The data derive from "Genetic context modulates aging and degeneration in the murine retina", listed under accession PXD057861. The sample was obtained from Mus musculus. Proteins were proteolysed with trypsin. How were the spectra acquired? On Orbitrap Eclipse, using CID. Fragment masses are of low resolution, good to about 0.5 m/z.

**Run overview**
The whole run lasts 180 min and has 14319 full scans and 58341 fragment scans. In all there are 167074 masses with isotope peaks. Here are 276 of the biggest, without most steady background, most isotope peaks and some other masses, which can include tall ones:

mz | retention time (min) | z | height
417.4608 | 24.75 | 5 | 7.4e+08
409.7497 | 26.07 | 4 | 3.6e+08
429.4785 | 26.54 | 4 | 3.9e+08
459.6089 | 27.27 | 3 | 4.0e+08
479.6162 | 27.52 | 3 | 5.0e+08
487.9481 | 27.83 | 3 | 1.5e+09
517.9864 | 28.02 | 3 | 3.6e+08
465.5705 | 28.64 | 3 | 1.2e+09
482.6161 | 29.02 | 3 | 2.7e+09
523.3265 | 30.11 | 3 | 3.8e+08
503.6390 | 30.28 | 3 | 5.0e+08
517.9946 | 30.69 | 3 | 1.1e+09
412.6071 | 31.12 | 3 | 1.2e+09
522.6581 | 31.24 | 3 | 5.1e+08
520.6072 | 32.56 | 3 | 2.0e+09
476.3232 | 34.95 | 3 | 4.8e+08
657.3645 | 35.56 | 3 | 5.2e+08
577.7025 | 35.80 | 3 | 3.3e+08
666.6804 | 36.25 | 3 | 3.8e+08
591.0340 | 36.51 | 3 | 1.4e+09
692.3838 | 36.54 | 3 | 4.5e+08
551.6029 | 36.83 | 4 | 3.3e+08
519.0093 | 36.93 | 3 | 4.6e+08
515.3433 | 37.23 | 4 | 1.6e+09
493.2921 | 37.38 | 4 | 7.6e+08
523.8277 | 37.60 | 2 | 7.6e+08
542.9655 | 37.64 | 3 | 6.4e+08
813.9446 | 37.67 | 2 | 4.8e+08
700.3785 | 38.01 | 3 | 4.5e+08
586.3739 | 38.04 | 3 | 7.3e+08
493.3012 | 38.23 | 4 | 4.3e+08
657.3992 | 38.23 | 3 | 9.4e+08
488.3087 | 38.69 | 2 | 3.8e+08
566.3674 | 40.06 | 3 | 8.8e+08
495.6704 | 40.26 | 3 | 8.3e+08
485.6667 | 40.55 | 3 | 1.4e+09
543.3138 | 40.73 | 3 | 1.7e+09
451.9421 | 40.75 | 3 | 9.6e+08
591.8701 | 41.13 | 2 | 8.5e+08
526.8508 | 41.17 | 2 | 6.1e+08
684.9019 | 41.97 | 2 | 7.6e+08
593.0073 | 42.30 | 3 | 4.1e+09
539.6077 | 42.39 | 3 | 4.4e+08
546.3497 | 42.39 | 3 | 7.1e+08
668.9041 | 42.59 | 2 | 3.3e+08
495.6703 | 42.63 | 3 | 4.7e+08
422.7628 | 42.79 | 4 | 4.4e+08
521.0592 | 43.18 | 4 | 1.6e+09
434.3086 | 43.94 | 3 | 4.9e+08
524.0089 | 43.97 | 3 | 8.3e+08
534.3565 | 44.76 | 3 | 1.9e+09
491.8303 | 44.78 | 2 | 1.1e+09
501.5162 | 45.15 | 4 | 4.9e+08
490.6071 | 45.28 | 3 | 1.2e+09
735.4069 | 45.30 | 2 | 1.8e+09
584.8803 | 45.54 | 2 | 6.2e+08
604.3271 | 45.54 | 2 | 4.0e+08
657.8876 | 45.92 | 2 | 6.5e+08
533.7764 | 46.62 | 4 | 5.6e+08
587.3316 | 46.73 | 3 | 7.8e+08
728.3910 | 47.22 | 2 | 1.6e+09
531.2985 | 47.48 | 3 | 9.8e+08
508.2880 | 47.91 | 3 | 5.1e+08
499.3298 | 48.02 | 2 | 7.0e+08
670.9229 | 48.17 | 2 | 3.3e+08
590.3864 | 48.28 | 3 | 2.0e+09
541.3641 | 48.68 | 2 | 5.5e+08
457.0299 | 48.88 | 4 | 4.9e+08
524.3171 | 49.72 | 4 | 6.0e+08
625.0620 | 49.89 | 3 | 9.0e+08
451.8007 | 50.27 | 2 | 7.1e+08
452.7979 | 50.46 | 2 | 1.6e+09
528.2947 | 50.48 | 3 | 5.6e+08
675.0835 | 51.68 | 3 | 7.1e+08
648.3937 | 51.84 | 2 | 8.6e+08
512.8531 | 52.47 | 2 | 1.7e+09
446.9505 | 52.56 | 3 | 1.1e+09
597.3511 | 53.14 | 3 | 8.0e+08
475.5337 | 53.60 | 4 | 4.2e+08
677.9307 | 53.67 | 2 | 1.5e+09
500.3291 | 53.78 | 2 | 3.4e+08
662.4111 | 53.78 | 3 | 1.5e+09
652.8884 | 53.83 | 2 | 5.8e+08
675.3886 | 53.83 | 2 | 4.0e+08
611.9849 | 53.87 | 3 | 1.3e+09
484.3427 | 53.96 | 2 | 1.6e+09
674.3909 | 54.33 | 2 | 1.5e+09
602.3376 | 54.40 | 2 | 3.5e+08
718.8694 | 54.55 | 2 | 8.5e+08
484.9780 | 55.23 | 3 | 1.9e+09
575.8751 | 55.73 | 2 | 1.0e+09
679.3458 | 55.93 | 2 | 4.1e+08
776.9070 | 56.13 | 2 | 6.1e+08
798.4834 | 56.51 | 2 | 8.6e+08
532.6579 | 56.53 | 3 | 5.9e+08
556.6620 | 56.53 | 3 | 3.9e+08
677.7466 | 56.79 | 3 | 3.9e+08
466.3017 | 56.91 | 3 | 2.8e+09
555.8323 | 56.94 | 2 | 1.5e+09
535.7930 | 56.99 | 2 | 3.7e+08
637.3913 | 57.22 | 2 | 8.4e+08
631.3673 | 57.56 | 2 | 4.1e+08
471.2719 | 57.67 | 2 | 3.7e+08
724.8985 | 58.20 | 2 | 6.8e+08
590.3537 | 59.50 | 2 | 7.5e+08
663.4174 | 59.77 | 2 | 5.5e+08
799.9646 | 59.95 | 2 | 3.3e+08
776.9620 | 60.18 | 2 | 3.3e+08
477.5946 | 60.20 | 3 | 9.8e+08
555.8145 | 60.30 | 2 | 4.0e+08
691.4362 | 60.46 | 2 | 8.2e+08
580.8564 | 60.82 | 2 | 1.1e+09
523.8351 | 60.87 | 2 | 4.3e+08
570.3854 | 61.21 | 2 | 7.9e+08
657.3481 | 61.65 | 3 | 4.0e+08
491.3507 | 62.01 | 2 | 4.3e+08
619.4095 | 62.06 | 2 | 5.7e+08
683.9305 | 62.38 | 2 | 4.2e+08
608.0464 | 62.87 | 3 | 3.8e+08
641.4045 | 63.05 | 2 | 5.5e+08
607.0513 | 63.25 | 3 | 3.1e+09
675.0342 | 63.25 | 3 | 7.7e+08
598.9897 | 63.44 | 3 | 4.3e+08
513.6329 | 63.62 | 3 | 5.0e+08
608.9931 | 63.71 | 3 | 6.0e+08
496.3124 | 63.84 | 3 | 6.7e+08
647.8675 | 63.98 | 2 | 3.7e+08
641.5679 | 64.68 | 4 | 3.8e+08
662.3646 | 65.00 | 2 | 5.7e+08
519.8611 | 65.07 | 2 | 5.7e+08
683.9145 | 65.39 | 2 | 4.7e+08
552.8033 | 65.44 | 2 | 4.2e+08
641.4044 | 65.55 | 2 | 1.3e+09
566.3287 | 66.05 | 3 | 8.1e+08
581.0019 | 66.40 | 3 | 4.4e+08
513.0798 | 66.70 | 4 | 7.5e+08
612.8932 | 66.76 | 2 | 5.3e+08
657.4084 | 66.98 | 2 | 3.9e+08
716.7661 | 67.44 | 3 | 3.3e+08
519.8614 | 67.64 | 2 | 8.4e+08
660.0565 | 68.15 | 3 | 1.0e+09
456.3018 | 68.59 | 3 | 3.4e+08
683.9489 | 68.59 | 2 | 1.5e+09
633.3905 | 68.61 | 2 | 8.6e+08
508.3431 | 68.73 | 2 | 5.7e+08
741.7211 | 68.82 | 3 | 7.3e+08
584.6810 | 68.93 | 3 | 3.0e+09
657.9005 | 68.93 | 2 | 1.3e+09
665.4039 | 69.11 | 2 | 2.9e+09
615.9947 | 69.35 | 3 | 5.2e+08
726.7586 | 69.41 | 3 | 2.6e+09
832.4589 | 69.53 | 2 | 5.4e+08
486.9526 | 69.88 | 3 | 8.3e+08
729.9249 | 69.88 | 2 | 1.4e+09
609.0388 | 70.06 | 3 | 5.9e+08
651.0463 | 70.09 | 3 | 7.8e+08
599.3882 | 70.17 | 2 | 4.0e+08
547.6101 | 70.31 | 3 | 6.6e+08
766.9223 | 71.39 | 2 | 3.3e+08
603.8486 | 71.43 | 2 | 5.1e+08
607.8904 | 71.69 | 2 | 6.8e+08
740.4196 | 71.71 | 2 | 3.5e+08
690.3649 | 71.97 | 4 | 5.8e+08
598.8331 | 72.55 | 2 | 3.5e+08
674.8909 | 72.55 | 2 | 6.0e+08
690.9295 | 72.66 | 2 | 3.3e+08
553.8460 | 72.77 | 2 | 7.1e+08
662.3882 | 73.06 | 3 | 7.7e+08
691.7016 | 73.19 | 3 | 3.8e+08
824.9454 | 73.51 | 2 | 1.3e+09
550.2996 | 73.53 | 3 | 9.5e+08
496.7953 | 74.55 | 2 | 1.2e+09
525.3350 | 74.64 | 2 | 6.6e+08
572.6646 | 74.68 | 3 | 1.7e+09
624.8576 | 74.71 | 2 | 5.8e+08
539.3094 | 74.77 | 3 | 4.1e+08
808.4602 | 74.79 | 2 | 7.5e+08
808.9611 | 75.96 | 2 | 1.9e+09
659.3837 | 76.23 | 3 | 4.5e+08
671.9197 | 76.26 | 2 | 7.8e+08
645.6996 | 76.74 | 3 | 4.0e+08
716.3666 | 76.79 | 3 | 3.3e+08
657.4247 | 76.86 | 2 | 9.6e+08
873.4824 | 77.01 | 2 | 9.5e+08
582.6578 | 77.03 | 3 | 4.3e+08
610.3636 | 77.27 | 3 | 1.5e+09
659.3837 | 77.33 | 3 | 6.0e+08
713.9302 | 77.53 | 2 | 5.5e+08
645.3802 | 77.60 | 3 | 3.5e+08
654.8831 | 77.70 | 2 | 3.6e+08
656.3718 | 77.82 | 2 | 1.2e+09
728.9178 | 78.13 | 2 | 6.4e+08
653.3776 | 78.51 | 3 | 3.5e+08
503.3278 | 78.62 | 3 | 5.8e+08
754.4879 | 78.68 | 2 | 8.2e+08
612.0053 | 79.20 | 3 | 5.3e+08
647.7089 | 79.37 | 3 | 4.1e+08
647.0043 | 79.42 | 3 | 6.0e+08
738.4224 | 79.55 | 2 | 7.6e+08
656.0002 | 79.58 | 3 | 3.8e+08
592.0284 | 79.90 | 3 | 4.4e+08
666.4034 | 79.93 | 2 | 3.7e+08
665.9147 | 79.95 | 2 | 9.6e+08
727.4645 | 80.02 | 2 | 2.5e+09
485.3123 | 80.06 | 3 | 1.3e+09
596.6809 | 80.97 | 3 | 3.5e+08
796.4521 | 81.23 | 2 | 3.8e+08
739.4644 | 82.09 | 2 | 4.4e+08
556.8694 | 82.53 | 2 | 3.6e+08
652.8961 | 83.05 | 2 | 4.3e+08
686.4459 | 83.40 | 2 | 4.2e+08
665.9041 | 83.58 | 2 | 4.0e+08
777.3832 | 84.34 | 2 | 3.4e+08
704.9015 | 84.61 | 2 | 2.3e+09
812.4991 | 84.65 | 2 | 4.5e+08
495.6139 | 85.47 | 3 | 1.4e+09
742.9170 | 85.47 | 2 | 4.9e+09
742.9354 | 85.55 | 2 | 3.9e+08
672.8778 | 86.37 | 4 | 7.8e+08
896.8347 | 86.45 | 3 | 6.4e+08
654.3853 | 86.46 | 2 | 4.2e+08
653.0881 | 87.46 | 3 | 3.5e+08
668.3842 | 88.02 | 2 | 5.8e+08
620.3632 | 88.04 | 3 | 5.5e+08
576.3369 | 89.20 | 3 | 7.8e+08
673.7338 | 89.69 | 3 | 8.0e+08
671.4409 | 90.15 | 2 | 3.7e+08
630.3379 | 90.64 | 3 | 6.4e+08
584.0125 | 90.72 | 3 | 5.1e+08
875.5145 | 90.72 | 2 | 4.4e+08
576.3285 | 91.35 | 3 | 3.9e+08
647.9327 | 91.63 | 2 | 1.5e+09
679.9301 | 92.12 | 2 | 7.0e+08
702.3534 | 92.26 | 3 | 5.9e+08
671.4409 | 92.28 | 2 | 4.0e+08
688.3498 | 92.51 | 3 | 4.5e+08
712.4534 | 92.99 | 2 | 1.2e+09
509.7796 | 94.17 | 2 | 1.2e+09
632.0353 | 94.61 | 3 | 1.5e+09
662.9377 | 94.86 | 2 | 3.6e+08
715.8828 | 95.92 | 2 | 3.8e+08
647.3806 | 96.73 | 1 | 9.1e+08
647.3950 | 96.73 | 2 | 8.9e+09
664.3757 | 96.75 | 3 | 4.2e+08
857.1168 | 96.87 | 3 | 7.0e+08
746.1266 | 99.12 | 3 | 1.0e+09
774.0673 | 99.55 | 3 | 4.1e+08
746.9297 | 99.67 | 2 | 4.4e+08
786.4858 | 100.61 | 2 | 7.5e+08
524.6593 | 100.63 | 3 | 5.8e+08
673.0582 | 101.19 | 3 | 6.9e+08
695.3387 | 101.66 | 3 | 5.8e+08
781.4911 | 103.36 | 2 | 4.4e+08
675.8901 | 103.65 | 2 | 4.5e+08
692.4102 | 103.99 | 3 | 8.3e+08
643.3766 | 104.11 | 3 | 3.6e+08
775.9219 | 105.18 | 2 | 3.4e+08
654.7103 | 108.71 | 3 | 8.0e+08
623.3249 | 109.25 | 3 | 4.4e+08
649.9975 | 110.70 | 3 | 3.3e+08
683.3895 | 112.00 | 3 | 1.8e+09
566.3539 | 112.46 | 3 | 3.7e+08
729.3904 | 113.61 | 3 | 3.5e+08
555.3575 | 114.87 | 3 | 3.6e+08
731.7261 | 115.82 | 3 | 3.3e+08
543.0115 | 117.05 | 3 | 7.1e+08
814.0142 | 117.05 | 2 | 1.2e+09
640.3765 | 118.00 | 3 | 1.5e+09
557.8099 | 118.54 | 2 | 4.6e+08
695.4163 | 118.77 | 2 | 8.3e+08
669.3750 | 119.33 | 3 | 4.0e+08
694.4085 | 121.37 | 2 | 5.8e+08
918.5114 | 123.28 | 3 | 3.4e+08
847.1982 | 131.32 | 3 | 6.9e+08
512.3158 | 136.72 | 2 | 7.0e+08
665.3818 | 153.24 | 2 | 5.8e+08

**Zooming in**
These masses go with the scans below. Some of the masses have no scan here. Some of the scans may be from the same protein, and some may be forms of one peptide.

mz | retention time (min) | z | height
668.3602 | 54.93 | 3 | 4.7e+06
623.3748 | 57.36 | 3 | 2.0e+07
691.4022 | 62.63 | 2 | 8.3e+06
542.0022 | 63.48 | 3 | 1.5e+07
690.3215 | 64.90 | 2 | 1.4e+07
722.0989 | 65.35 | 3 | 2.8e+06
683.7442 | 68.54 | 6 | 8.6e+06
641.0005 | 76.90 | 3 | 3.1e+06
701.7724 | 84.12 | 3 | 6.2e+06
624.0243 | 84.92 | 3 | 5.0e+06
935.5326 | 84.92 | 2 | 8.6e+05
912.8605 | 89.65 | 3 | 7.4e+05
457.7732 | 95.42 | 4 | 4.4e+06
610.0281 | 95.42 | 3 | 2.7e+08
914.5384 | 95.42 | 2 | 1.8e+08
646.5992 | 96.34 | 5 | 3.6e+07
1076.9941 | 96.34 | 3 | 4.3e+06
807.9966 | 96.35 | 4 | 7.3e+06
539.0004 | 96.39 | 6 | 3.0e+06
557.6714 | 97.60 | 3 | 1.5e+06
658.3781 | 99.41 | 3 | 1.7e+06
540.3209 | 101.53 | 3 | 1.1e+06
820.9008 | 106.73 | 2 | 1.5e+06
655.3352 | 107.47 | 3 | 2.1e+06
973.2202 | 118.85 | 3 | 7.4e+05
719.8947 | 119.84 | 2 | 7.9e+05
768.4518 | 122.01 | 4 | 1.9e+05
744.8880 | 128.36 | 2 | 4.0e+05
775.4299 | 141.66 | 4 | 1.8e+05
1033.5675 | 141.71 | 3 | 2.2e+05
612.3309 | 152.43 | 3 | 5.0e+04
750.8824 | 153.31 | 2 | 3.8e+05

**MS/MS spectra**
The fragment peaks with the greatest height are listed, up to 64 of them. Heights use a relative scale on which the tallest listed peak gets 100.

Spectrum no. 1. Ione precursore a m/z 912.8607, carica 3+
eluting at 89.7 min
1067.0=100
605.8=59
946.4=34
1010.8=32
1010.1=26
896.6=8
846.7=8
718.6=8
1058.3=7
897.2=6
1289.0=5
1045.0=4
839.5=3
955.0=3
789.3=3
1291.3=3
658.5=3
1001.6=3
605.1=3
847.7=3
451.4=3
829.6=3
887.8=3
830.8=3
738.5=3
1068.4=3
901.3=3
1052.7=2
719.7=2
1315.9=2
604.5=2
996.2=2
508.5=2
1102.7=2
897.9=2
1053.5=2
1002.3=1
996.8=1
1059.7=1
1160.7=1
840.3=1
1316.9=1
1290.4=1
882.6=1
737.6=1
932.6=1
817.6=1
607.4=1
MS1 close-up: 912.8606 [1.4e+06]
Interpretation: [TMTpro]-K[TMTpro]FFAGGVC[Carbamidomethyl]TTNVQIPGK[TMTpro] (confidence 0.99)
Protein: Retinol dehydrogenase 12 (Rdh12, Q8BYK4)
Peaks accounted for: y1 at 451.4; y4 at 718.6; y5 at 846.7; b1 at 737.6; b7 at 1315.9; b7++ at 658.5; b8++ at 738.5; b10++ at 839.5; b11++ at 896.6; b12++ at 946.4; b13++ at 1010.1; b14++ at 1067.0; y5-NH3 at 829.6; b11-H2O++ at 887.8; y4 iso1 at 719.7; y5 iso1 at 847.7; b7 iso1 at 1316.9

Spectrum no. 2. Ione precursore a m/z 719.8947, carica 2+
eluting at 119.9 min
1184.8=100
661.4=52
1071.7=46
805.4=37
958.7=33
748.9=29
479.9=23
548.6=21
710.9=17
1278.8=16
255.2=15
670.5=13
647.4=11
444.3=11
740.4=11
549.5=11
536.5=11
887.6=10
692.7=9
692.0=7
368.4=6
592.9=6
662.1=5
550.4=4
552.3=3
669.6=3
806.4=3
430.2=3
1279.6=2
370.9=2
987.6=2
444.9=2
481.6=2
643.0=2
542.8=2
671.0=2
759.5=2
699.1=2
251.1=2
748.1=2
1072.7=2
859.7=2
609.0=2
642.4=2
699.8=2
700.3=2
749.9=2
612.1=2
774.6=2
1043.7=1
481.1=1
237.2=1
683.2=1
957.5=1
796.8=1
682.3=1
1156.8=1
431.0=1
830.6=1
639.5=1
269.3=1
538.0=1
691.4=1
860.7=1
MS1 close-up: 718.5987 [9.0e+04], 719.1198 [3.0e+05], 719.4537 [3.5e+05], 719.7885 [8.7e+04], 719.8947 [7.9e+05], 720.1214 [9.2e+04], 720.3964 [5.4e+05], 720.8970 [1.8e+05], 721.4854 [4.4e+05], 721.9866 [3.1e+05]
Interpretation: [TMTpro]-FC[Carbamidomethyl]GAFAILHV (confidence 0.99)
Protein: Glucose 1,6-bisphosphate synthase (Pgm2l1, Q8CAA7)
Peaks accounted for: y2 at 255.2; y3 at 368.4; y4 at 481.6; y5 at 552.3; y9 at 987.6; b3 at 669.6; b4 at 740.4; b5 at 887.6; b6 at 958.7; b7 at 1071.7; b8 at 1184.8; b9++ at 661.4; precursor-H2O++ at 710.9; b7 iso1 at 1072.7

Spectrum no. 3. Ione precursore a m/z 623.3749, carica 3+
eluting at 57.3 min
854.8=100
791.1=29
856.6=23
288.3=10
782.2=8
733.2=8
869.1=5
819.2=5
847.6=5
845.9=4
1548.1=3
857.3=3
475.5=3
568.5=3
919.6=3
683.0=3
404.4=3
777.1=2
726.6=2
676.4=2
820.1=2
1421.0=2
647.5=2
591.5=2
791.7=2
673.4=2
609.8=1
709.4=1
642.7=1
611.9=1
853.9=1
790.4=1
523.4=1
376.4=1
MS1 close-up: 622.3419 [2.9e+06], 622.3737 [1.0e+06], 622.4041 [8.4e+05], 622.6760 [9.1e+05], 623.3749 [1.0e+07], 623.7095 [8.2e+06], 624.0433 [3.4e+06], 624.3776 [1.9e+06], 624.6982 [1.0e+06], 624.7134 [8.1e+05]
Interpretation: [TMTpro]-VLK[TMTpro]GESAASEIR (confidence 0.99)
Protein: Retinol dehydrogenase 12 (Rdh12, Q8BYK4)
Peaks accounted for: y2 at 288.3; y9 at 919.6; y10++ at 676.4; y11++ at 733.2; b1 at 404.4; b3++ at 475.5; b5++ at 568.5; b7++ at 647.5; b8++ at 683.0; b9++ at 726.6; b10++ at 791.1; b11++ at 847.6; b10-H2O++ at 782.2

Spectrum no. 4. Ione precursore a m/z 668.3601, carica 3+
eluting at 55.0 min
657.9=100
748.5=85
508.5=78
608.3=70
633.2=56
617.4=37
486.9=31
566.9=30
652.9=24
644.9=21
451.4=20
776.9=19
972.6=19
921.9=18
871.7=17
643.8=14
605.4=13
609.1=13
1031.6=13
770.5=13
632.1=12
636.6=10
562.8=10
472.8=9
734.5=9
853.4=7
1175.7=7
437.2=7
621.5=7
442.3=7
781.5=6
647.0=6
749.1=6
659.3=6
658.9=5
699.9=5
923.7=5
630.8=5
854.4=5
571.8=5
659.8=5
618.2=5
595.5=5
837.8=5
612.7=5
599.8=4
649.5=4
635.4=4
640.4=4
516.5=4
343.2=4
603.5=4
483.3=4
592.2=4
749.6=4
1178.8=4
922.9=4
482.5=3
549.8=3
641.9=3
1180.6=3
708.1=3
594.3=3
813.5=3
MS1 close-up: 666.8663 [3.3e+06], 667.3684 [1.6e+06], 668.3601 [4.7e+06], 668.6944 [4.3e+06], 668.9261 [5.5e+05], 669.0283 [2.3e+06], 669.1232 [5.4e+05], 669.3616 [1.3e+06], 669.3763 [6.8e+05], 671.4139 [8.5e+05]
Interpretation: [TMTpro]-HYPNGVC[Carbamidomethyl]TVYGK[TMTpro] (confidence 0.99)
Protein: F-actin-capping protein subunit alpha-2 (Capza2, P47754)
Peaks accounted for: y1 at 451.4; y2 at 508.5; y4 at 770.5; y5 at 871.7; y6 at 1031.6; y6++ at 516.5; y10++ at 699.9; y11++ at 781.5; b1 at 442.3; b2 at 605.4; b6 at 972.6; b6++ at 486.9; b7++ at 566.9; b8++ at 617.4; b10++ at 748.5; b11++ at 776.9; b8-H2O++ at 608.3; b9-H2O++ at 657.9

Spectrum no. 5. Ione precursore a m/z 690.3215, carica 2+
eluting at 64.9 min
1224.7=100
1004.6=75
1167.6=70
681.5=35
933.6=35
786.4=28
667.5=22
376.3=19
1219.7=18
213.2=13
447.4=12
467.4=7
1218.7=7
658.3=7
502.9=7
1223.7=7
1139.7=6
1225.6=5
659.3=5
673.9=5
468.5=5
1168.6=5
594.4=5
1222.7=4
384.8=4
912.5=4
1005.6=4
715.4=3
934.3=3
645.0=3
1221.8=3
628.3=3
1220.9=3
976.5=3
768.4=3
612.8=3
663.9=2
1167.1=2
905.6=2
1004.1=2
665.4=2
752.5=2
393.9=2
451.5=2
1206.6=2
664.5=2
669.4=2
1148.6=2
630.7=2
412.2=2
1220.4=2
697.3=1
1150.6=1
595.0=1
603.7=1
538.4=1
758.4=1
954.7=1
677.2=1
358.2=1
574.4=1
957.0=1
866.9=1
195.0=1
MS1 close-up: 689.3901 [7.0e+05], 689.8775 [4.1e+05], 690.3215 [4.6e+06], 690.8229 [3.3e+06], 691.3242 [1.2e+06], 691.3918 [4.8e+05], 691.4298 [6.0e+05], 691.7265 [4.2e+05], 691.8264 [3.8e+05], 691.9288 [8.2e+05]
Interpretation: [TMTpro]-YC[Carbamidomethyl]SAFAYGH (confidence 0.99)
Protein: Retinol dehydrogenase 12 (Rdh12, Q8BYK4)
Peaks accounted for: y2 at 213.2; y3 at 376.3; y4 at 447.4; y5 at 594.4; y6 at 665.4; y7 at 752.5; y8 at 912.5; b2 at 628.3; b3 at 715.4; b4 at 786.4; b5 at 933.6; b6 at 1004.6; b7 at 1167.6; b8 at 1224.7; b4-H2O at 768.4; a5 at 905.6; a7 at 1139.7; precursor-H2O++ at 681.5; b6 iso1 at 1005.6; b7 iso1 at 1168.6; b8 iso1 at 1225.6

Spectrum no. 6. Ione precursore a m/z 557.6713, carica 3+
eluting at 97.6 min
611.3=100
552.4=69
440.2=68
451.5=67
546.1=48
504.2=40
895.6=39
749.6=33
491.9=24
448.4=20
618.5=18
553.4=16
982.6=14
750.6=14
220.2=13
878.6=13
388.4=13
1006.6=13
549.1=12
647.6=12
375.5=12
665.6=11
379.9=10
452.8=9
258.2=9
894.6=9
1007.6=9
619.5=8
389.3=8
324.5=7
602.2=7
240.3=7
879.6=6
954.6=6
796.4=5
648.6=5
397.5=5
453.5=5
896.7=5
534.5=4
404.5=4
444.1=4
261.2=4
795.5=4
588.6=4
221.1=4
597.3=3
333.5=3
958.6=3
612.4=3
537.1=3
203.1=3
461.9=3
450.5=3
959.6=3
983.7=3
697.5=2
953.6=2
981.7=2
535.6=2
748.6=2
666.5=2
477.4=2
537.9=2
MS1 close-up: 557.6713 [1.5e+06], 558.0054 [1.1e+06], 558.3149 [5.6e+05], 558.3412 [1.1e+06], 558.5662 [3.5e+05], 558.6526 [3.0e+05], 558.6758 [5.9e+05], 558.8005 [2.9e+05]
Interpretation: [TMTpro]-VTLMEQLTK[TMTpro] (confidence 0.99)
Protein: Glucose 1,6-bisphosphate synthase (Pgm2l1, Q8CAA7)
Peaks accounted for: y1 at 451.5; y2 at 552.4; y3 at 665.6; y4++ at 397.5; y5++ at 461.9; b1 at 404.5; b3 at 618.5; b4 at 749.6; b4++ at 375.5; b5 at 878.6; b5++ at 440.2; b6 at 1006.6; b6++ at 504.2; b8++ at 611.3; y3-H2O at 647.6; y4-H2O++ at 388.4; a2 at 477.4; y2 iso1 at 553.4; b3 iso1 at 619.5; y3 iso1 at 666.5; b4 iso1 at 750.6; b5 iso1 at 879.6; b6 iso1 at 1007.6

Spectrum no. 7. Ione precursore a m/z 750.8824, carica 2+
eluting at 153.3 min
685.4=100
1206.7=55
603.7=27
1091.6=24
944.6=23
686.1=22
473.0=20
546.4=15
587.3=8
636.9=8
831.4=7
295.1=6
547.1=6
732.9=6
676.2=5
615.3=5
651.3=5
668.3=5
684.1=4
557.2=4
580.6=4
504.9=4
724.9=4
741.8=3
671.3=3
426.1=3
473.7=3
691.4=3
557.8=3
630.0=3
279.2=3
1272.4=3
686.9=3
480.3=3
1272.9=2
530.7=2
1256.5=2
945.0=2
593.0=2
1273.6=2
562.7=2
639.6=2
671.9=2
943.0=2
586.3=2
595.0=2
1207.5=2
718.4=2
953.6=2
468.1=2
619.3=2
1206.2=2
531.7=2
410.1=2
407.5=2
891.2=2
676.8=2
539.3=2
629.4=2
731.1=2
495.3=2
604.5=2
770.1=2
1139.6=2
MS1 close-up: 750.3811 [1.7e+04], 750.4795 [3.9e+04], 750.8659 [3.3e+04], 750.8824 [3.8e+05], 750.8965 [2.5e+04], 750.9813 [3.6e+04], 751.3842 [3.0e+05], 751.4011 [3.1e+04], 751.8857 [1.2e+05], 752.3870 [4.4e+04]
Interpretation: [TMTpro]-YFTDLFDYL (confidence 0.99)
Protein: Serine/threonine-protein phosphatase 2A catalytic subunit alpha isoform (Ppp2ca, P63330) (or a close relative)
Peaks accounted for: y2 at 295.1; y4 at 557.2; b2 at 615.3; b4 at 831.4; b5 at 944.6; b6 at 1091.6; b7 at 1206.7; y4-H2O at 539.3; a2 at 587.3

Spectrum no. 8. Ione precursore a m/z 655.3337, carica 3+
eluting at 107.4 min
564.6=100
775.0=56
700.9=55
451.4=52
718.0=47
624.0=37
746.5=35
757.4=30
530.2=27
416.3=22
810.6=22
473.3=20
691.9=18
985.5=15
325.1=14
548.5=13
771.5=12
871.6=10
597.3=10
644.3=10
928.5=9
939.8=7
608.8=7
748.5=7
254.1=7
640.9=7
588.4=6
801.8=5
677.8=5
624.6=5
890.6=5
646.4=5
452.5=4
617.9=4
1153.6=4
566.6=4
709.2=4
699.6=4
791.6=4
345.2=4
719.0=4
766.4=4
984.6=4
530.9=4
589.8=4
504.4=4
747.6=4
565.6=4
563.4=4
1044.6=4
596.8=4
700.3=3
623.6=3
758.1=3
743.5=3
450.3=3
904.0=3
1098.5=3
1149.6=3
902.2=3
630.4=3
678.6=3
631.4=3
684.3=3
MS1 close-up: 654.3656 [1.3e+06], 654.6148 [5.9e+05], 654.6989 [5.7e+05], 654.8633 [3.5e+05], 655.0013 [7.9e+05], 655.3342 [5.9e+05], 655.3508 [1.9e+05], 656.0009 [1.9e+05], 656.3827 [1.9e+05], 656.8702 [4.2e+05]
Interpretation: [Acetyl]-AAC[Carbamidomethyl]AGGPGSWSENILK[TMTpro] (confidence 0.99)
Protein: Protein FAM151B (Fam151b, D3YUE4)
Peaks accounted for: y1 at 451.4; y2 at 564.6; y4 at 791.6; y6++ at 504.4; y7++ at 597.3; y8++ at 640.9; y10++ at 718.0; y11++ at 746.5; y12++ at 775.0; y13++ at 810.6; y14++ at 890.6; b3 at 345.2; b4 at 416.3; b5 at 473.3; b6 at 530.2; b8 at 684.3; b9 at 771.5; b11 at 1044.6; b13++ at 644.3; b14++ at 700.9; b15++ at 757.4; b14-H2O++ at 691.9; b15-H2O++ at 748.5; y1 iso1 at 452.5; y2 iso1 at 565.6

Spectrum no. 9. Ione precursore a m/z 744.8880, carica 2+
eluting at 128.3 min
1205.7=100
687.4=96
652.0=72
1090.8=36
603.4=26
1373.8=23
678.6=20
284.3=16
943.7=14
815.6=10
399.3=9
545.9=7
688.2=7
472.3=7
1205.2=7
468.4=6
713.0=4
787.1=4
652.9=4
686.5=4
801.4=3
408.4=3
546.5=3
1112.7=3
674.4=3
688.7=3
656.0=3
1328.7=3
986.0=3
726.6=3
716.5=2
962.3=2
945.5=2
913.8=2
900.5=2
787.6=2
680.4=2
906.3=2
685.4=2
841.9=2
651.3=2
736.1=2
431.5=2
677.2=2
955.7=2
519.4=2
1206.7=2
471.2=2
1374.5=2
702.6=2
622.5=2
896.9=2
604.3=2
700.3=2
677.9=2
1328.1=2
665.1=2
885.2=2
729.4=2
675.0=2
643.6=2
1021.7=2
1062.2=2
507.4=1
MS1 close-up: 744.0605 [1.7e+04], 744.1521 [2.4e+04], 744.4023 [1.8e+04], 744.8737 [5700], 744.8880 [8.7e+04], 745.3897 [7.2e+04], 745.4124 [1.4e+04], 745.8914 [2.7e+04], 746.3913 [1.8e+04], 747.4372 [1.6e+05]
Interpretation: [TMTpro]-YSFLQFDPAP (confidence 0.99)
Protein: Serine/threonine-protein phosphatase 2A catalytic subunit alpha isoform (Ppp2ca, P63330) (or a close relative)
Peaks accounted for: y3 at 284.3; y4 at 399.3; y5 at 546.5; b1 at 468.4; b4 at 815.6; b5 at 943.7; b6 at 1090.8; b7 at 1205.7; b9 at 1373.8; precursor-H2O++ at 736.1; b7 iso1 at 1206.7

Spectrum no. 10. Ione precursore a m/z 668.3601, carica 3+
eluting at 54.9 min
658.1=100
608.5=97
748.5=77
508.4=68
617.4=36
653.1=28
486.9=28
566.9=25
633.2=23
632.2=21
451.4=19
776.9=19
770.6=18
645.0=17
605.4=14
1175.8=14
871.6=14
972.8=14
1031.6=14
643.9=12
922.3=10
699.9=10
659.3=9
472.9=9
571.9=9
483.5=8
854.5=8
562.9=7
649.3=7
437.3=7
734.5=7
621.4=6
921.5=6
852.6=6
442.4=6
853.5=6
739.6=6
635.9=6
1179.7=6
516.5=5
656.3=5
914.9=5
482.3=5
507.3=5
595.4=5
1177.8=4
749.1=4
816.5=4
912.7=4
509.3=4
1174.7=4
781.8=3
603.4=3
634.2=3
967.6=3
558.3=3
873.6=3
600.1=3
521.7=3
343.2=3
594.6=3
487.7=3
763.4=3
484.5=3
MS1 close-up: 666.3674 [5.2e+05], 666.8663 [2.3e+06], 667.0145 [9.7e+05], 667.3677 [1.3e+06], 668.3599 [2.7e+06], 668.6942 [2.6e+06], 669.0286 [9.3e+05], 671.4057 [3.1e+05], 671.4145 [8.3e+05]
The same precursor as scan 4 and at about the same time. The peaks in common include scan 4's b11++, y1, y2, y4, y5, y6, y6++ and y10++.
Interpretation: [TMTpro]-HYPNGVC[Carbamidomethyl]TVYGK[TMTpro] (confidence 0.99)
Protein: F-actin-capping protein subunit alpha-2 (Capza2, P47754)
Peaks accounted for: y1 at 451.4; y2 at 508.4; y4 at 770.6; y5 at 871.6; y6 at 1031.6; y6++ at 516.5; y8++ at 594.6; y10++ at 699.9; b1 at 442.4; b2 at 605.4; b4 at 816.5; b5 at 873.6; b5++ at 437.3; b6++ at 486.9; b7++ at 566.9; b8++ at 617.4; b10++ at 748.5; b11++ at 776.9; y5-NH3 at 854.5; b8-H2O++ at 608.5; b9-H2O++ at 658.1; y2 iso1 at 509.3

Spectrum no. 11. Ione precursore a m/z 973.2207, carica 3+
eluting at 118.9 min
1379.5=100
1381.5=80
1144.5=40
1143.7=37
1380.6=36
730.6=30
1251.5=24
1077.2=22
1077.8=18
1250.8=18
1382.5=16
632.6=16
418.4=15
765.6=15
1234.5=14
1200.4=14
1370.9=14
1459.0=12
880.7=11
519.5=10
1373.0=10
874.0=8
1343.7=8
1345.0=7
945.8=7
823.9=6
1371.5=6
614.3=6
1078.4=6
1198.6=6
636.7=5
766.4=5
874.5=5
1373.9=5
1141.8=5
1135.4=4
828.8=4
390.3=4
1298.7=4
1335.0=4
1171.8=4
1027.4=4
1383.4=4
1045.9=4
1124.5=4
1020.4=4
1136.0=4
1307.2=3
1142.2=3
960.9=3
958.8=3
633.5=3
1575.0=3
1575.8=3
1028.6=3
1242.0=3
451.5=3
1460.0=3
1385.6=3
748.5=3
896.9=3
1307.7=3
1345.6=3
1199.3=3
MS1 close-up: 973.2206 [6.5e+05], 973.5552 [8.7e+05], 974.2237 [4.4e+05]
Interpretation: [TMTpro]-ITLPVD[Dehydrated]FVTADK[TMTpro]FDENAK[TMTpro] (confidence 0.85) / something else (confidence 0.15)
Protein: Phosphoglycerate kinase 1 (Pgk1, P09411)
Peaks accounted for: y1 at 451.5; y3 at 636.7; y4 at 765.6; y5 at 880.7; y8 at 1575.0; y10++ at 874.0; y13++ at 1045.9; y15++ at 1143.7; y16++ at 1200.4; y17++ at 1250.8; b1 at 418.4; b2 at 519.5; b3 at 632.6; b5 at 828.8; b8 at 1171.8; b11 at 1459.0; b14++ at 1077.2; b15++ at 1141.8; b17++ at 1234.5; y4-NH3 at 748.5; y17-H2O++ at 1242.0; b3 iso1 at 633.5; y8 iso1 at 1575.8

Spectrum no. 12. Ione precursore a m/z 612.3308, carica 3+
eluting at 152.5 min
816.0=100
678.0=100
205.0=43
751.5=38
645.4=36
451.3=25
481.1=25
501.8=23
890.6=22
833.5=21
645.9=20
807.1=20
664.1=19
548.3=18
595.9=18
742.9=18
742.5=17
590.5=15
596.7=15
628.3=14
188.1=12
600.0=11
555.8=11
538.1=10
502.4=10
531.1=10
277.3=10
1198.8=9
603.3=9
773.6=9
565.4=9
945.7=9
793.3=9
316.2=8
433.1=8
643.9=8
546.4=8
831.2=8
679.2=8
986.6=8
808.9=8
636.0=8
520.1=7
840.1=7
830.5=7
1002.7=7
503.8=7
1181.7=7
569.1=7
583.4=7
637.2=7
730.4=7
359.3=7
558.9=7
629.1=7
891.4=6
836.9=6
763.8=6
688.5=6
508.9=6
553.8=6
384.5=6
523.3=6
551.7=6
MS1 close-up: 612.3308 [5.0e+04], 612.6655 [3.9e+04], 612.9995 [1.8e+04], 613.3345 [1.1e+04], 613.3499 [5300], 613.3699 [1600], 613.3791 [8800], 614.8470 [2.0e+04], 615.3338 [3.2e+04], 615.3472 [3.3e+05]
Interpretation: [TMTpro]-QIVWNGPVGVFEW (confidence 0.99)
Protein: Phosphoglycerate kinase 1 (Pgk1, P09411)
Peaks accounted for: y1 at 205.0; y3 at 481.1; y7 at 833.5; y8 at 890.6; b1 at 433.1; b2 at 546.4; b3 at 645.4; b5 at 945.7; b6 at 1002.7; b6++ at 501.8; b8 at 1198.8; b8++ at 600.0; b10++ at 678.0; b11++ at 751.5; b12++ at 816.0; y2-H2O at 316.2; y9-H2O at 986.6; b8-NH3 at 1181.7; b11-H2O++ at 742.5; b12-H2O++ at 807.1; b9++ or b3-NH3 at 628.3; y8 iso1 at 891.4

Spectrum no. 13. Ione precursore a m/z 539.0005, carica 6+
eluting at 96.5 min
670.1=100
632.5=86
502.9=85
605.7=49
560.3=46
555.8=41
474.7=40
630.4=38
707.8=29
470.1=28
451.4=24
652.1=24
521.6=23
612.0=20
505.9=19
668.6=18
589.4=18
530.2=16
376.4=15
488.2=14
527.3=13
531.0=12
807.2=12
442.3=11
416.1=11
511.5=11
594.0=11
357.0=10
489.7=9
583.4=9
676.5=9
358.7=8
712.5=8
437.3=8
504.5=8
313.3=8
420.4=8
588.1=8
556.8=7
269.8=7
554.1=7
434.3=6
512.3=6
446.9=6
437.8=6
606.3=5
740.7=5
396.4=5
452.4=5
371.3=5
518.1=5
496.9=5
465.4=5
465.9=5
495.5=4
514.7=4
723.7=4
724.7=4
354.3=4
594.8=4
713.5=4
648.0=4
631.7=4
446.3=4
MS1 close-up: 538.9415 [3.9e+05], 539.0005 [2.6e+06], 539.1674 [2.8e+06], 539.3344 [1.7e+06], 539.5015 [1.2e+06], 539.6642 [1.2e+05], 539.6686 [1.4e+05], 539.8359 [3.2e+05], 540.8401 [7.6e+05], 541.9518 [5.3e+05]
Interpretation: [TMTpro]-K[TMTpro]K[TMTpro]PAGPSVSELIVQAVSSSK[TMTpro] (confidence 0.90)
Protein: Histone H1.1 (H1-1, P43275)
Peaks accounted for: y1 at 451.4; y4 at 712.5; y4++ at 357.0; y7++ at 505.9; y9++ at 612.0; y10++ at 668.6; b10+++ at 632.5; y1 iso1 at 452.4; y4 iso1 at 713.5

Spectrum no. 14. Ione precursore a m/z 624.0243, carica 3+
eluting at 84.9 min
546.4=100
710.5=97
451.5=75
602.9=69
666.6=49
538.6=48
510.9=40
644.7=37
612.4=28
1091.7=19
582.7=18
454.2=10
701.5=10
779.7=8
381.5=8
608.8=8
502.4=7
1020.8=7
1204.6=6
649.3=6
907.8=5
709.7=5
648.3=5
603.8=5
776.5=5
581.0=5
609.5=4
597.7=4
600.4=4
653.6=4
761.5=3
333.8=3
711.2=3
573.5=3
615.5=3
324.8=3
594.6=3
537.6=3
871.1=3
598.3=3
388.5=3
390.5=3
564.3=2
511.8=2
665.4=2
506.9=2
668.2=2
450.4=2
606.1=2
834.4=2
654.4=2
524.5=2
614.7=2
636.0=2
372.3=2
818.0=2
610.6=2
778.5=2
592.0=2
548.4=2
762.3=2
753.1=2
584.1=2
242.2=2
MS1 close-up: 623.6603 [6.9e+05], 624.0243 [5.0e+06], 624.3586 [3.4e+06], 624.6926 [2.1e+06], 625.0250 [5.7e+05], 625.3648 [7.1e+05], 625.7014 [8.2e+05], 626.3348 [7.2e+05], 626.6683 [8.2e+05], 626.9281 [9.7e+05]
Interpretation: [TMTpro]-VDEQMLAIQSK[TMTpro] (confidence 0.99)
Protein: Tubulin beta-3 chain (Tubb3, Q9ERD7)
Peaks accounted for: y1 at 451.5; y2 at 538.6; y3 at 666.6; y4 at 779.7; b4 at 776.5; b5 at 907.8; b5++ at 454.2; b6 at 1020.8; b6++ at 510.9; b7 at 1091.7; b7++ at 546.4; b8++ at 602.9; b10++ at 710.5; y4-H2O++ at 381.5; b10-H2O++ at 701.5

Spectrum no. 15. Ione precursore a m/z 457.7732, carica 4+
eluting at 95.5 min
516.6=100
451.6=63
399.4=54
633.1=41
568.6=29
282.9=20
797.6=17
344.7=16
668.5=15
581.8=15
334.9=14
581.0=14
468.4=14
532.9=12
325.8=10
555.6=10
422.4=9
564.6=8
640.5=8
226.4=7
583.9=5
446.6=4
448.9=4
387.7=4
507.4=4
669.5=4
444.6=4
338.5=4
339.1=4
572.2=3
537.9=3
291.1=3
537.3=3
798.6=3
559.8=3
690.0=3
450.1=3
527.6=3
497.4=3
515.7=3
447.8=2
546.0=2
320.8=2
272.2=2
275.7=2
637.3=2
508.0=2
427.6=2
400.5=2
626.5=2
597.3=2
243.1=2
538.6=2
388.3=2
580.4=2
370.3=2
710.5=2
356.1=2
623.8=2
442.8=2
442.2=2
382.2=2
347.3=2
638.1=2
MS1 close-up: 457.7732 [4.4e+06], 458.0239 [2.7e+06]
Interpretation: [TMTpro]-YSLEPVAAELK[TMTpro] (confidence 0.99)
Protein: Phosphoglycerate kinase 1 (Pgk1, P09411)
Peaks accounted for: y1 at 451.6; y2 at 564.6; y2++ at 282.9; y7++ at 516.6; y8++ at 581.0; b1 at 468.4; b2 at 555.6; b3 at 668.5; b3++ at 334.9; b4 at 797.6; b4++ at 399.4; b6++ at 497.4; b7++ at 532.9; b8++ at 568.6; b9++ at 633.1; a2 at 527.6; a3 at 640.5; b3 iso1 at 669.5; b4 iso1 at 798.6

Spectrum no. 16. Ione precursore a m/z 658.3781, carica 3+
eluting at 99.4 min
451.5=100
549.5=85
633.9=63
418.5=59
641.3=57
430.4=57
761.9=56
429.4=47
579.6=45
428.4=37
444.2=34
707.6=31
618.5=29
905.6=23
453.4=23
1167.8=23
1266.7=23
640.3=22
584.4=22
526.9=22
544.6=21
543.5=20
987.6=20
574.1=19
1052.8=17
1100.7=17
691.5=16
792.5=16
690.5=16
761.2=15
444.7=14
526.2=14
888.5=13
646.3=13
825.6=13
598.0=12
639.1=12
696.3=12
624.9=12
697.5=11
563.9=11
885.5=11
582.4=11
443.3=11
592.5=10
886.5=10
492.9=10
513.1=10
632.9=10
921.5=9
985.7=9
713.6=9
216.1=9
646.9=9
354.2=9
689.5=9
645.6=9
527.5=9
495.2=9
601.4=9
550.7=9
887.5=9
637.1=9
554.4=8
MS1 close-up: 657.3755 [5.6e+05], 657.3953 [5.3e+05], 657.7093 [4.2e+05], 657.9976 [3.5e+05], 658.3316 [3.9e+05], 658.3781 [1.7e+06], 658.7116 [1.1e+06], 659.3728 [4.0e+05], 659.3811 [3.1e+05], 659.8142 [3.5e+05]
Interpretation: [TMTpro]-ADSITLFDVQQK[TMTpro] (confidence 0.99)
Protein: Coatomer subunit alpha (Copa, Q8CIE6)
Peaks accounted for: y1 at 451.5; y2 at 579.6; y3 at 707.6; y5 at 921.5; b4 at 691.5; b5 at 792.5; b6 at 905.6; b6++ at 453.4; b7 at 1052.8; b7++ at 526.9; b8 at 1167.8; b8++ at 584.4; b9 at 1266.7; b9++ at 633.9; b11++ at 761.9; y3-NH3 at 690.5; b6-H2O++ at 444.2; b9-H2O++ at 624.9

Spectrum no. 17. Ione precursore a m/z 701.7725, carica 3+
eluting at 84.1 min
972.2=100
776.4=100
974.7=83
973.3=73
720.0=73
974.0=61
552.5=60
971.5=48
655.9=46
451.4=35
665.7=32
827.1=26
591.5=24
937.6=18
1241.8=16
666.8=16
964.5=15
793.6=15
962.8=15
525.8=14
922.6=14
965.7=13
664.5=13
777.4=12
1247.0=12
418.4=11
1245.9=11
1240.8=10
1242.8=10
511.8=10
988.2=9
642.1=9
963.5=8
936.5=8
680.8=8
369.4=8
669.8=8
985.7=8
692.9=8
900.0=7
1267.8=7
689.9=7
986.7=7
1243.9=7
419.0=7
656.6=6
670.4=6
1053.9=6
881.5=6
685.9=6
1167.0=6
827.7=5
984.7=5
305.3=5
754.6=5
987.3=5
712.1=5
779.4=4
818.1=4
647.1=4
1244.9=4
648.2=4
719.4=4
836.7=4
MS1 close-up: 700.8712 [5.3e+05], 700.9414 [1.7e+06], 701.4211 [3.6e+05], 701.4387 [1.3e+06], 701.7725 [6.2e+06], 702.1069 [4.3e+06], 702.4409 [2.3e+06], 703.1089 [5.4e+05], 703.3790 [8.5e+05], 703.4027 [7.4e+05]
Compared with scan 6, the neutral mass is about 432.30 Da heavier. Recurring here: scan 6's y1, y2 and y3. Shifted by that mass, divided by the ion's charge: scan 6's b1 to 836.7 (b2 here), b4++ to 591.5 (b5++ here), b5++ to 655.9 (b6++ here), b6++ to 720.0 (b7++ here), b8++ to 827.1 (b9++ here).
Interpretation: [TMTpro]-K[TMTpro]VTLMEQLTK[TMTpro] (confidence 0.99)
Protein: Glucose 1,6-bisphosphate synthase (Pgm2l1, Q8CAA7)
Peaks accounted for: y1 at 451.4; y2 at 552.5; y3 at 665.7; y4 at 793.6; y5 at 922.6; y8 at 1267.8; b1++ at 369.4; b2 at 836.7; b2++ at 419.0; b3 at 937.6; b4++ at 525.8; b5++ at 591.5; b6++ at 655.9; b7++ at 720.0; b8++ at 776.4; b9++ at 827.1; b6-H2O++ at 647.1; b9-H2O++ at 818.1; y3 iso1 at 666.8

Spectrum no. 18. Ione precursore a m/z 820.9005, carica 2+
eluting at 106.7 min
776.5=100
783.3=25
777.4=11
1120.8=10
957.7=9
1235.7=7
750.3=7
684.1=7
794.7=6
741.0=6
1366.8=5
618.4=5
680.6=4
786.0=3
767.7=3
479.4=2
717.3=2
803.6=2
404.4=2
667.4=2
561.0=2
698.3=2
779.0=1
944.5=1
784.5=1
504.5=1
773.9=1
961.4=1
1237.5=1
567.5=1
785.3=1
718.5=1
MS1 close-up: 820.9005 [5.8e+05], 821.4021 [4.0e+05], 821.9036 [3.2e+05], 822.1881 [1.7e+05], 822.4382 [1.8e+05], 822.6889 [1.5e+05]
Interpretation: [TMTpro]-VYINYYDMNAA (confidence 0.99)
Protein: Macrophage migration inhibitory factor (Mif, P34884)
Peaks accounted for: b1 at 404.4; b2 at 567.5; b3 at 680.6; b4 at 794.7; b5 at 957.7; b6 at 1120.8; b7 at 1235.7; b8 at 1366.8; b4-H2O at 776.5; b4-H2O iso1 at 777.4

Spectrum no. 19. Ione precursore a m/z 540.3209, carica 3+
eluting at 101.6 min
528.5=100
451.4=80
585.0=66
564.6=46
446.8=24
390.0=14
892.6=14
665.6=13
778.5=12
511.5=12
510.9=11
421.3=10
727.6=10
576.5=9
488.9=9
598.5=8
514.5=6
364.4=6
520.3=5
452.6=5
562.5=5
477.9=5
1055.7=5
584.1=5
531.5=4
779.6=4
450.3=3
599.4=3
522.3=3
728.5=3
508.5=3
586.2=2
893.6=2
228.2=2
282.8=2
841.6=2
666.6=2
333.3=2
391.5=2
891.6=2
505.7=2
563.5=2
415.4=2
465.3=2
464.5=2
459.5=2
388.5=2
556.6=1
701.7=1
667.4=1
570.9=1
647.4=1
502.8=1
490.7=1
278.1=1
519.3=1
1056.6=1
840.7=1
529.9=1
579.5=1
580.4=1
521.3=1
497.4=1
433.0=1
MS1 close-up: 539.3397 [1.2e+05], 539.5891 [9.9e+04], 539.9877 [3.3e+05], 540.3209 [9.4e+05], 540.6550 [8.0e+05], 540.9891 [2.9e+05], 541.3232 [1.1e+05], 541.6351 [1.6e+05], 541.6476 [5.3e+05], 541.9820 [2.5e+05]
Interpretation: [TMTpro]-C[Carbamidomethyl]SILNYLK[TMTpro] (confidence 0.99)
Protein: Glutamate--cysteine ligase catalytic subunit (Gclc, P97494)
Peaks accounted for: y1 at 451.4; y2 at 564.6; y2++ at 282.8; y3 at 727.6; y3++ at 364.4; y4 at 841.6; y4++ at 421.3; y5++ at 477.9; b3 at 665.6; b4 at 778.5; b4++ at 390.0; b5 at 892.6; b5++ at 446.8; b6 at 1055.7; b6++ at 528.5; b7++ at 585.0; y1 iso1 at 452.6; b3 iso1 at 666.6; y3 iso1 at 728.5; b4 iso1 at 779.6; b5 iso1 at 893.6; b6 iso1 at 1056.6

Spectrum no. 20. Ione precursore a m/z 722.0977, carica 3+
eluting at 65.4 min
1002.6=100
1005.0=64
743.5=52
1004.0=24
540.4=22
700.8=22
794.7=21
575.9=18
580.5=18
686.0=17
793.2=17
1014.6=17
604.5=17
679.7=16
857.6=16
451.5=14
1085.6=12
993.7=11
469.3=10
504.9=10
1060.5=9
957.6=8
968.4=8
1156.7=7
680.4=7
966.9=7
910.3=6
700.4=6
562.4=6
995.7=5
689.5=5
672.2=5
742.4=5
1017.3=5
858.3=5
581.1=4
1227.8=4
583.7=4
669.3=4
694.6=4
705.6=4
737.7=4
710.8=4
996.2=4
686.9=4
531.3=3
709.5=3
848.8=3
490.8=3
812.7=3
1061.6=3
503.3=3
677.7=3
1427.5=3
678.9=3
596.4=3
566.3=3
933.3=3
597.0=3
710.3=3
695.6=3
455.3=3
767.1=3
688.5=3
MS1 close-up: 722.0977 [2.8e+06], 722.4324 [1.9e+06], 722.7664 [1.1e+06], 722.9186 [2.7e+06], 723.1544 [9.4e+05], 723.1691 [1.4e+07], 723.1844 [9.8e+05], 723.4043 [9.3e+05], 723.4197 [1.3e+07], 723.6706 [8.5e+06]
Interpretation: [TMTpro]-K[TMTpro]SLAAAGYDVEK[TMTpro] (confidence 0.99)
Protein: Histone H1.1 (H1-1, P43275)
Peaks accounted for: y1 at 451.5; y2 at 580.5; y3 at 679.7; y4 at 794.7; y5 at 957.6; y6 at 1014.6; y7 at 1085.6; y8 at 1156.7; y9 at 1227.8; b1 at 737.7; b3++ at 469.3; b4++ at 504.9; b5++ at 540.4; b6++ at 575.9; b7++ at 604.5; b8++ at 686.0; b9++ at 743.5; b10++ at 793.2; b11++ at 857.6; y2-H2O at 562.4; a1 at 709.5

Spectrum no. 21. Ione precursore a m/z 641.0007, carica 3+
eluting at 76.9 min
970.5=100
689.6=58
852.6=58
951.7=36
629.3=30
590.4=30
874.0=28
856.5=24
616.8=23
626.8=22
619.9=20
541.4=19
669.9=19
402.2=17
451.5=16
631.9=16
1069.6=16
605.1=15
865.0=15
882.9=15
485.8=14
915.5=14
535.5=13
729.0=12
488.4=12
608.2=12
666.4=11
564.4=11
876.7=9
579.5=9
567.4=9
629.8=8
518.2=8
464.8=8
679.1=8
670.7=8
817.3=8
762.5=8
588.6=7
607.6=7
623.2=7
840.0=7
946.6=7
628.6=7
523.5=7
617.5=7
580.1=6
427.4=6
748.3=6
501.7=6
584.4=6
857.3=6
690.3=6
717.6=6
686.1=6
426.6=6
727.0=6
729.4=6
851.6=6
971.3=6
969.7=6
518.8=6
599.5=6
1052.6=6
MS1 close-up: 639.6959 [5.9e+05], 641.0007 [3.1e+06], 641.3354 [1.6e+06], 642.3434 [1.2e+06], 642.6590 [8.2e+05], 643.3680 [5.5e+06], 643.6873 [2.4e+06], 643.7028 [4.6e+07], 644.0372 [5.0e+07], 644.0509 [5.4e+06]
Interpretation: [TMTpro]-LGDVYVND[Dehydrated]AFGTAHR (confidence 0.60) / [TMTpro]-LGDVYVNDAFGT[Dehydrated]AHR (confidence 0.25) / something else (confidence 0.15)
The fragments leave the site open.
Protein: Phosphoglycerate kinase 1 (Pgk1, P09411) (or a close relative)
Peaks accounted for under the best match: y5 at 541.4; y8 at 856.5; y9 at 970.5; y9++ at 485.8; y10 at 1069.6; y10++ at 535.5; y11++ at 616.8; y12++ at 666.4; b3 at 590.4; b4 at 689.6; b5 at 852.6; b6 at 951.7; b14++ at 874.0; b14-H2O++ at 865.0

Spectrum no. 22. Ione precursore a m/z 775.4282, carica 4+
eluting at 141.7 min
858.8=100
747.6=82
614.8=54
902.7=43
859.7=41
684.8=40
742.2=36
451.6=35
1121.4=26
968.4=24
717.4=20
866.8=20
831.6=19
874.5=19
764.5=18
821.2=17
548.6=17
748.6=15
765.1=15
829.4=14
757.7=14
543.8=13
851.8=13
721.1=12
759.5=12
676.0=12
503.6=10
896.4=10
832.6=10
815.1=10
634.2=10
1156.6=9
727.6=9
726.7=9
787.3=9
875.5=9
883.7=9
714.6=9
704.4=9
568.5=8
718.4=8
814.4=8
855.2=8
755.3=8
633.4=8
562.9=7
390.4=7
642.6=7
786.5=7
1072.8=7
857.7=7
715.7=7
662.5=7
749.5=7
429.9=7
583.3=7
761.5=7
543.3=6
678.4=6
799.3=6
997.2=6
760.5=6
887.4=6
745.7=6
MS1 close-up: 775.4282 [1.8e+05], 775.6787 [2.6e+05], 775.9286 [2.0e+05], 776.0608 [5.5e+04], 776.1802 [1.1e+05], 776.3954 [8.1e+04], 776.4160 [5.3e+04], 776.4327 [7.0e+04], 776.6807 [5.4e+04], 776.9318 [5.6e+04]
Interpretation: [TMTpro]-ILDIVPPTFSALC[Carbamidomethyl]PANPTC[Carbamidomethyl]IYK[TMTpro] (confidence 0.99)
Protein: Nuclear cap-binding protein subunit 1 (Ncbp1, Q3UYV9)
Peaks accounted for: y1 at 451.6; y2 at 614.8; y3 at 727.6; y9++ at 684.8; y11++ at 821.2; y16++ at 1072.8; y17++ at 1121.4; b4 at 759.5; b5 at 858.8; b13++ at 866.8; b11-H2O++ at 721.1; b13-H2O++ at 857.7; a1 at 390.4; a2 at 503.6; b4 iso1 at 760.5; b5 iso1 at 859.7

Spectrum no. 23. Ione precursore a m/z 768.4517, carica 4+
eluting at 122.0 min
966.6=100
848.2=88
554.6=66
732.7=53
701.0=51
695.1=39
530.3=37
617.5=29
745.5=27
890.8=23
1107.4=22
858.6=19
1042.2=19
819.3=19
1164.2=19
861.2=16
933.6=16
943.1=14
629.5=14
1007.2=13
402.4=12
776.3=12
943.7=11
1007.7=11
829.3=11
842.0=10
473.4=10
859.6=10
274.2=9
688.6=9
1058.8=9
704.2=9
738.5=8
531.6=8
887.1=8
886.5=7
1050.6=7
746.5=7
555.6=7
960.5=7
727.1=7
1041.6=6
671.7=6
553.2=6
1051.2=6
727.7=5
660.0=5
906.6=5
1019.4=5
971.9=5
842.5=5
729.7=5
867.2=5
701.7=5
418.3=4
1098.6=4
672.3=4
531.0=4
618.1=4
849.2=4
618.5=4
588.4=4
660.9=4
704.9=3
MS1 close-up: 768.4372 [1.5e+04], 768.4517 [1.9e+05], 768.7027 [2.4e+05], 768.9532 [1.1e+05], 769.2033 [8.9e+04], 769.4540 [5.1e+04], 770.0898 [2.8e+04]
Interpretation: [TMTpro]-IAVSK[TMTpro]PNGPLADLQSLLQSGAQVR (confidence 0.99)
Protein: 5'-3' exonuclease PLD3 (Pld3, O35405)
Peaks accounted for: y2 at 274.2; y3 at 402.4; y4 at 473.4; y5 at 530.3; y6 at 617.5; y7 at 745.5; y8 at 858.6; y10 at 1058.8; b1 at 418.3; b3 at 588.4; b5++ at 554.6; b7++ at 660.0; b8++ at 688.6; b11++ at 829.3; b12++ at 886.5; b13++ at 943.1; b14++ at 1007.2; b16++ at 1107.4; b17++ at 1164.2; y7 iso1 at 746.5; y8 iso1 at 859.6

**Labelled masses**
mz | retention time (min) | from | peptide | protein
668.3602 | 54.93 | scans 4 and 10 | [TMTpro]-HYPNGVC[Carbamidomethyl]TVYGK[TMTpro] | Capza2
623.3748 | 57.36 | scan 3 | [TMTpro]-VLK[TMTpro]GESAASEIR | Rdh12
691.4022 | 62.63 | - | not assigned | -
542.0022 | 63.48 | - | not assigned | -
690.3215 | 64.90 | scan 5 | [TMTpro]-YC[Carbamidomethyl]SAFAYGH | Rdh12
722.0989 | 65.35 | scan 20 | [TMTpro]-K[TMTpro]SLAAAGYDVEK[TMTpro] | H1-1
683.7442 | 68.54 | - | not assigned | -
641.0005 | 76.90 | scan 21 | [TMTpro]-LGDVYVND[Dehydrated]AFGTAHR (site uncertain) | Pgk1 (or a close relative)
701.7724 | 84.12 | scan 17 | [TMTpro]-K[TMTpro]VTLMEQLTK[TMTpro] | Pgm2l1
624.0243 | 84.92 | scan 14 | [TMTpro]-VDEQMLAIQSK[TMTpro] | Tubb3
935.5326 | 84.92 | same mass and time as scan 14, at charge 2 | [TMTpro]-VDEQMLAIQSK[TMTpro] | Tubb3
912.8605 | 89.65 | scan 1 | [TMTpro]-K[TMTpro]FFAGGVC[Carbamidomethyl]TTNVQIPGK[TMTpro] | Rdh12
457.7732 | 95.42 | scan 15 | [TMTpro]-YSLEPVAAELK[TMTpro] | Pgk1
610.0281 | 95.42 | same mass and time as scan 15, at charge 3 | [TMTpro]-YSLEPVAAELK[TMTpro] | Pgk1
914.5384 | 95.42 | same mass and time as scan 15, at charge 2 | [TMTpro]-YSLEPVAAELK[TMTpro] | Pgk1
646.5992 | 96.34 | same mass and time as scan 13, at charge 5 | [TMTpro]-K[TMTpro]K[TMTpro]PAGPSVSELIVQAVSSSK[TMTpro] | H1-1
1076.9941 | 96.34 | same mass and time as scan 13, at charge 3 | [TMTpro]-K[TMTpro]K[TMTpro]PAGPSVSELIVQAVSSSK[TMTpro] | H1-1
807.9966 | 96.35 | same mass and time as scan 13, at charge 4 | [TMTpro]-K[TMTpro]K[TMTpro]PAGPSVSELIVQAVSSSK[TMTpro] | H1-1
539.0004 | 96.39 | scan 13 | [TMTpro]-K[TMTpro]K[TMTpro]PAGPSVSELIVQAVSSSK[TMTpro] | H1-1
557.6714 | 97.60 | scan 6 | [TMTpro]-VTLMEQLTK[TMTpro] | Pgm2l1
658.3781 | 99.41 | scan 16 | [TMTpro]-ADSITLFDVQQK[TMTpro] | Copa
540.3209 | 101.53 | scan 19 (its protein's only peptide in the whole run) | [TMTpro]-C[Carbamidomethyl]SILNYLK[TMTpro] | Gclc (rests on one peptide)
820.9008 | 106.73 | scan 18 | [TMTpro]-VYINYYDMNAA | Mif
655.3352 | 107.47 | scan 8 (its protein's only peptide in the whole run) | [Acetyl]-AAC[Carbamidomethyl]AGGPGSWSENILK[TMTpro] | Fam151b (rests on one peptide)
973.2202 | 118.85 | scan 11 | [TMTpro]-ITLPVD[Dehydrated]FVTADK[TMTpro]FDENAK[TMTpro] | Pgk1
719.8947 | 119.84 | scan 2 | [TMTpro]-FC[Carbamidomethyl]GAFAILHV | Pgm2l1
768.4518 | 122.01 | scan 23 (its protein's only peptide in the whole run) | [TMTpro]-IAVSK[TMTpro]PNGPLADLQSLLQSGAQVR | Pld3 (rests on one peptide)
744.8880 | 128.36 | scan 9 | [TMTpro]-YSFLQFDPAP | Ppp2ca (or a close relative)
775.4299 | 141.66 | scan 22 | [TMTpro]-ILDIVPPTFSALC[Carbamidomethyl]PANPTC[Carbamidomethyl]IYK[TMTpro] | Ncbp1
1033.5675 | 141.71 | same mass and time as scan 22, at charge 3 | [TMTpro]-ILDIVPPTFSALC[Carbamidomethyl]PANPTC[Carbamidomethyl]IYK[TMTpro] | Ncbp1
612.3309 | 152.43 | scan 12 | [TMTpro]-QIVWNGPVGVFEW | Pgk1
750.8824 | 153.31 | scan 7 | [TMTpro]-YFTDLFDYL | Ppp2ca (or a close relative)

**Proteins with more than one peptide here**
- Scans 1, 3 and 5: 3 peptides of Retinol dehydrogenase 12 (Rdh12, Q8BYK4). These scans cover residues 24-40, 73-84 and 194-202 of its 316 residues.
- Scans 2, 6 and 17: 3 peptides of Glucose 1,6-bisphosphate synthase (Pgm2l1, Q8CAA7). These scans cover residues 467-476 and 518-527 of its 621 residues.
- Scans 7 and 9: 2 peptides of Serine/threonine-protein phosphatase 2A catalytic subunit alpha isoform (Ppp2ca, P63330). These scans cover residues 145-153 and 284-293 of its 309 residues. Each could also come from a close relative.
- Scans 11, 12, 15 and 21: 4 peptides of Phosphoglycerate kinase 1 (Pgk1, P09411). These scans cover residues 76-86, 157-171, 280-297 and 333-345 of its 417 residues. 1 of the peptides could also come from a close relative.
- Scans 13 and 20: 2 peptides of Histone H1.1 (H1-1, P43275). These scans cover residues 35-54 and 66-77 of its 213 residues.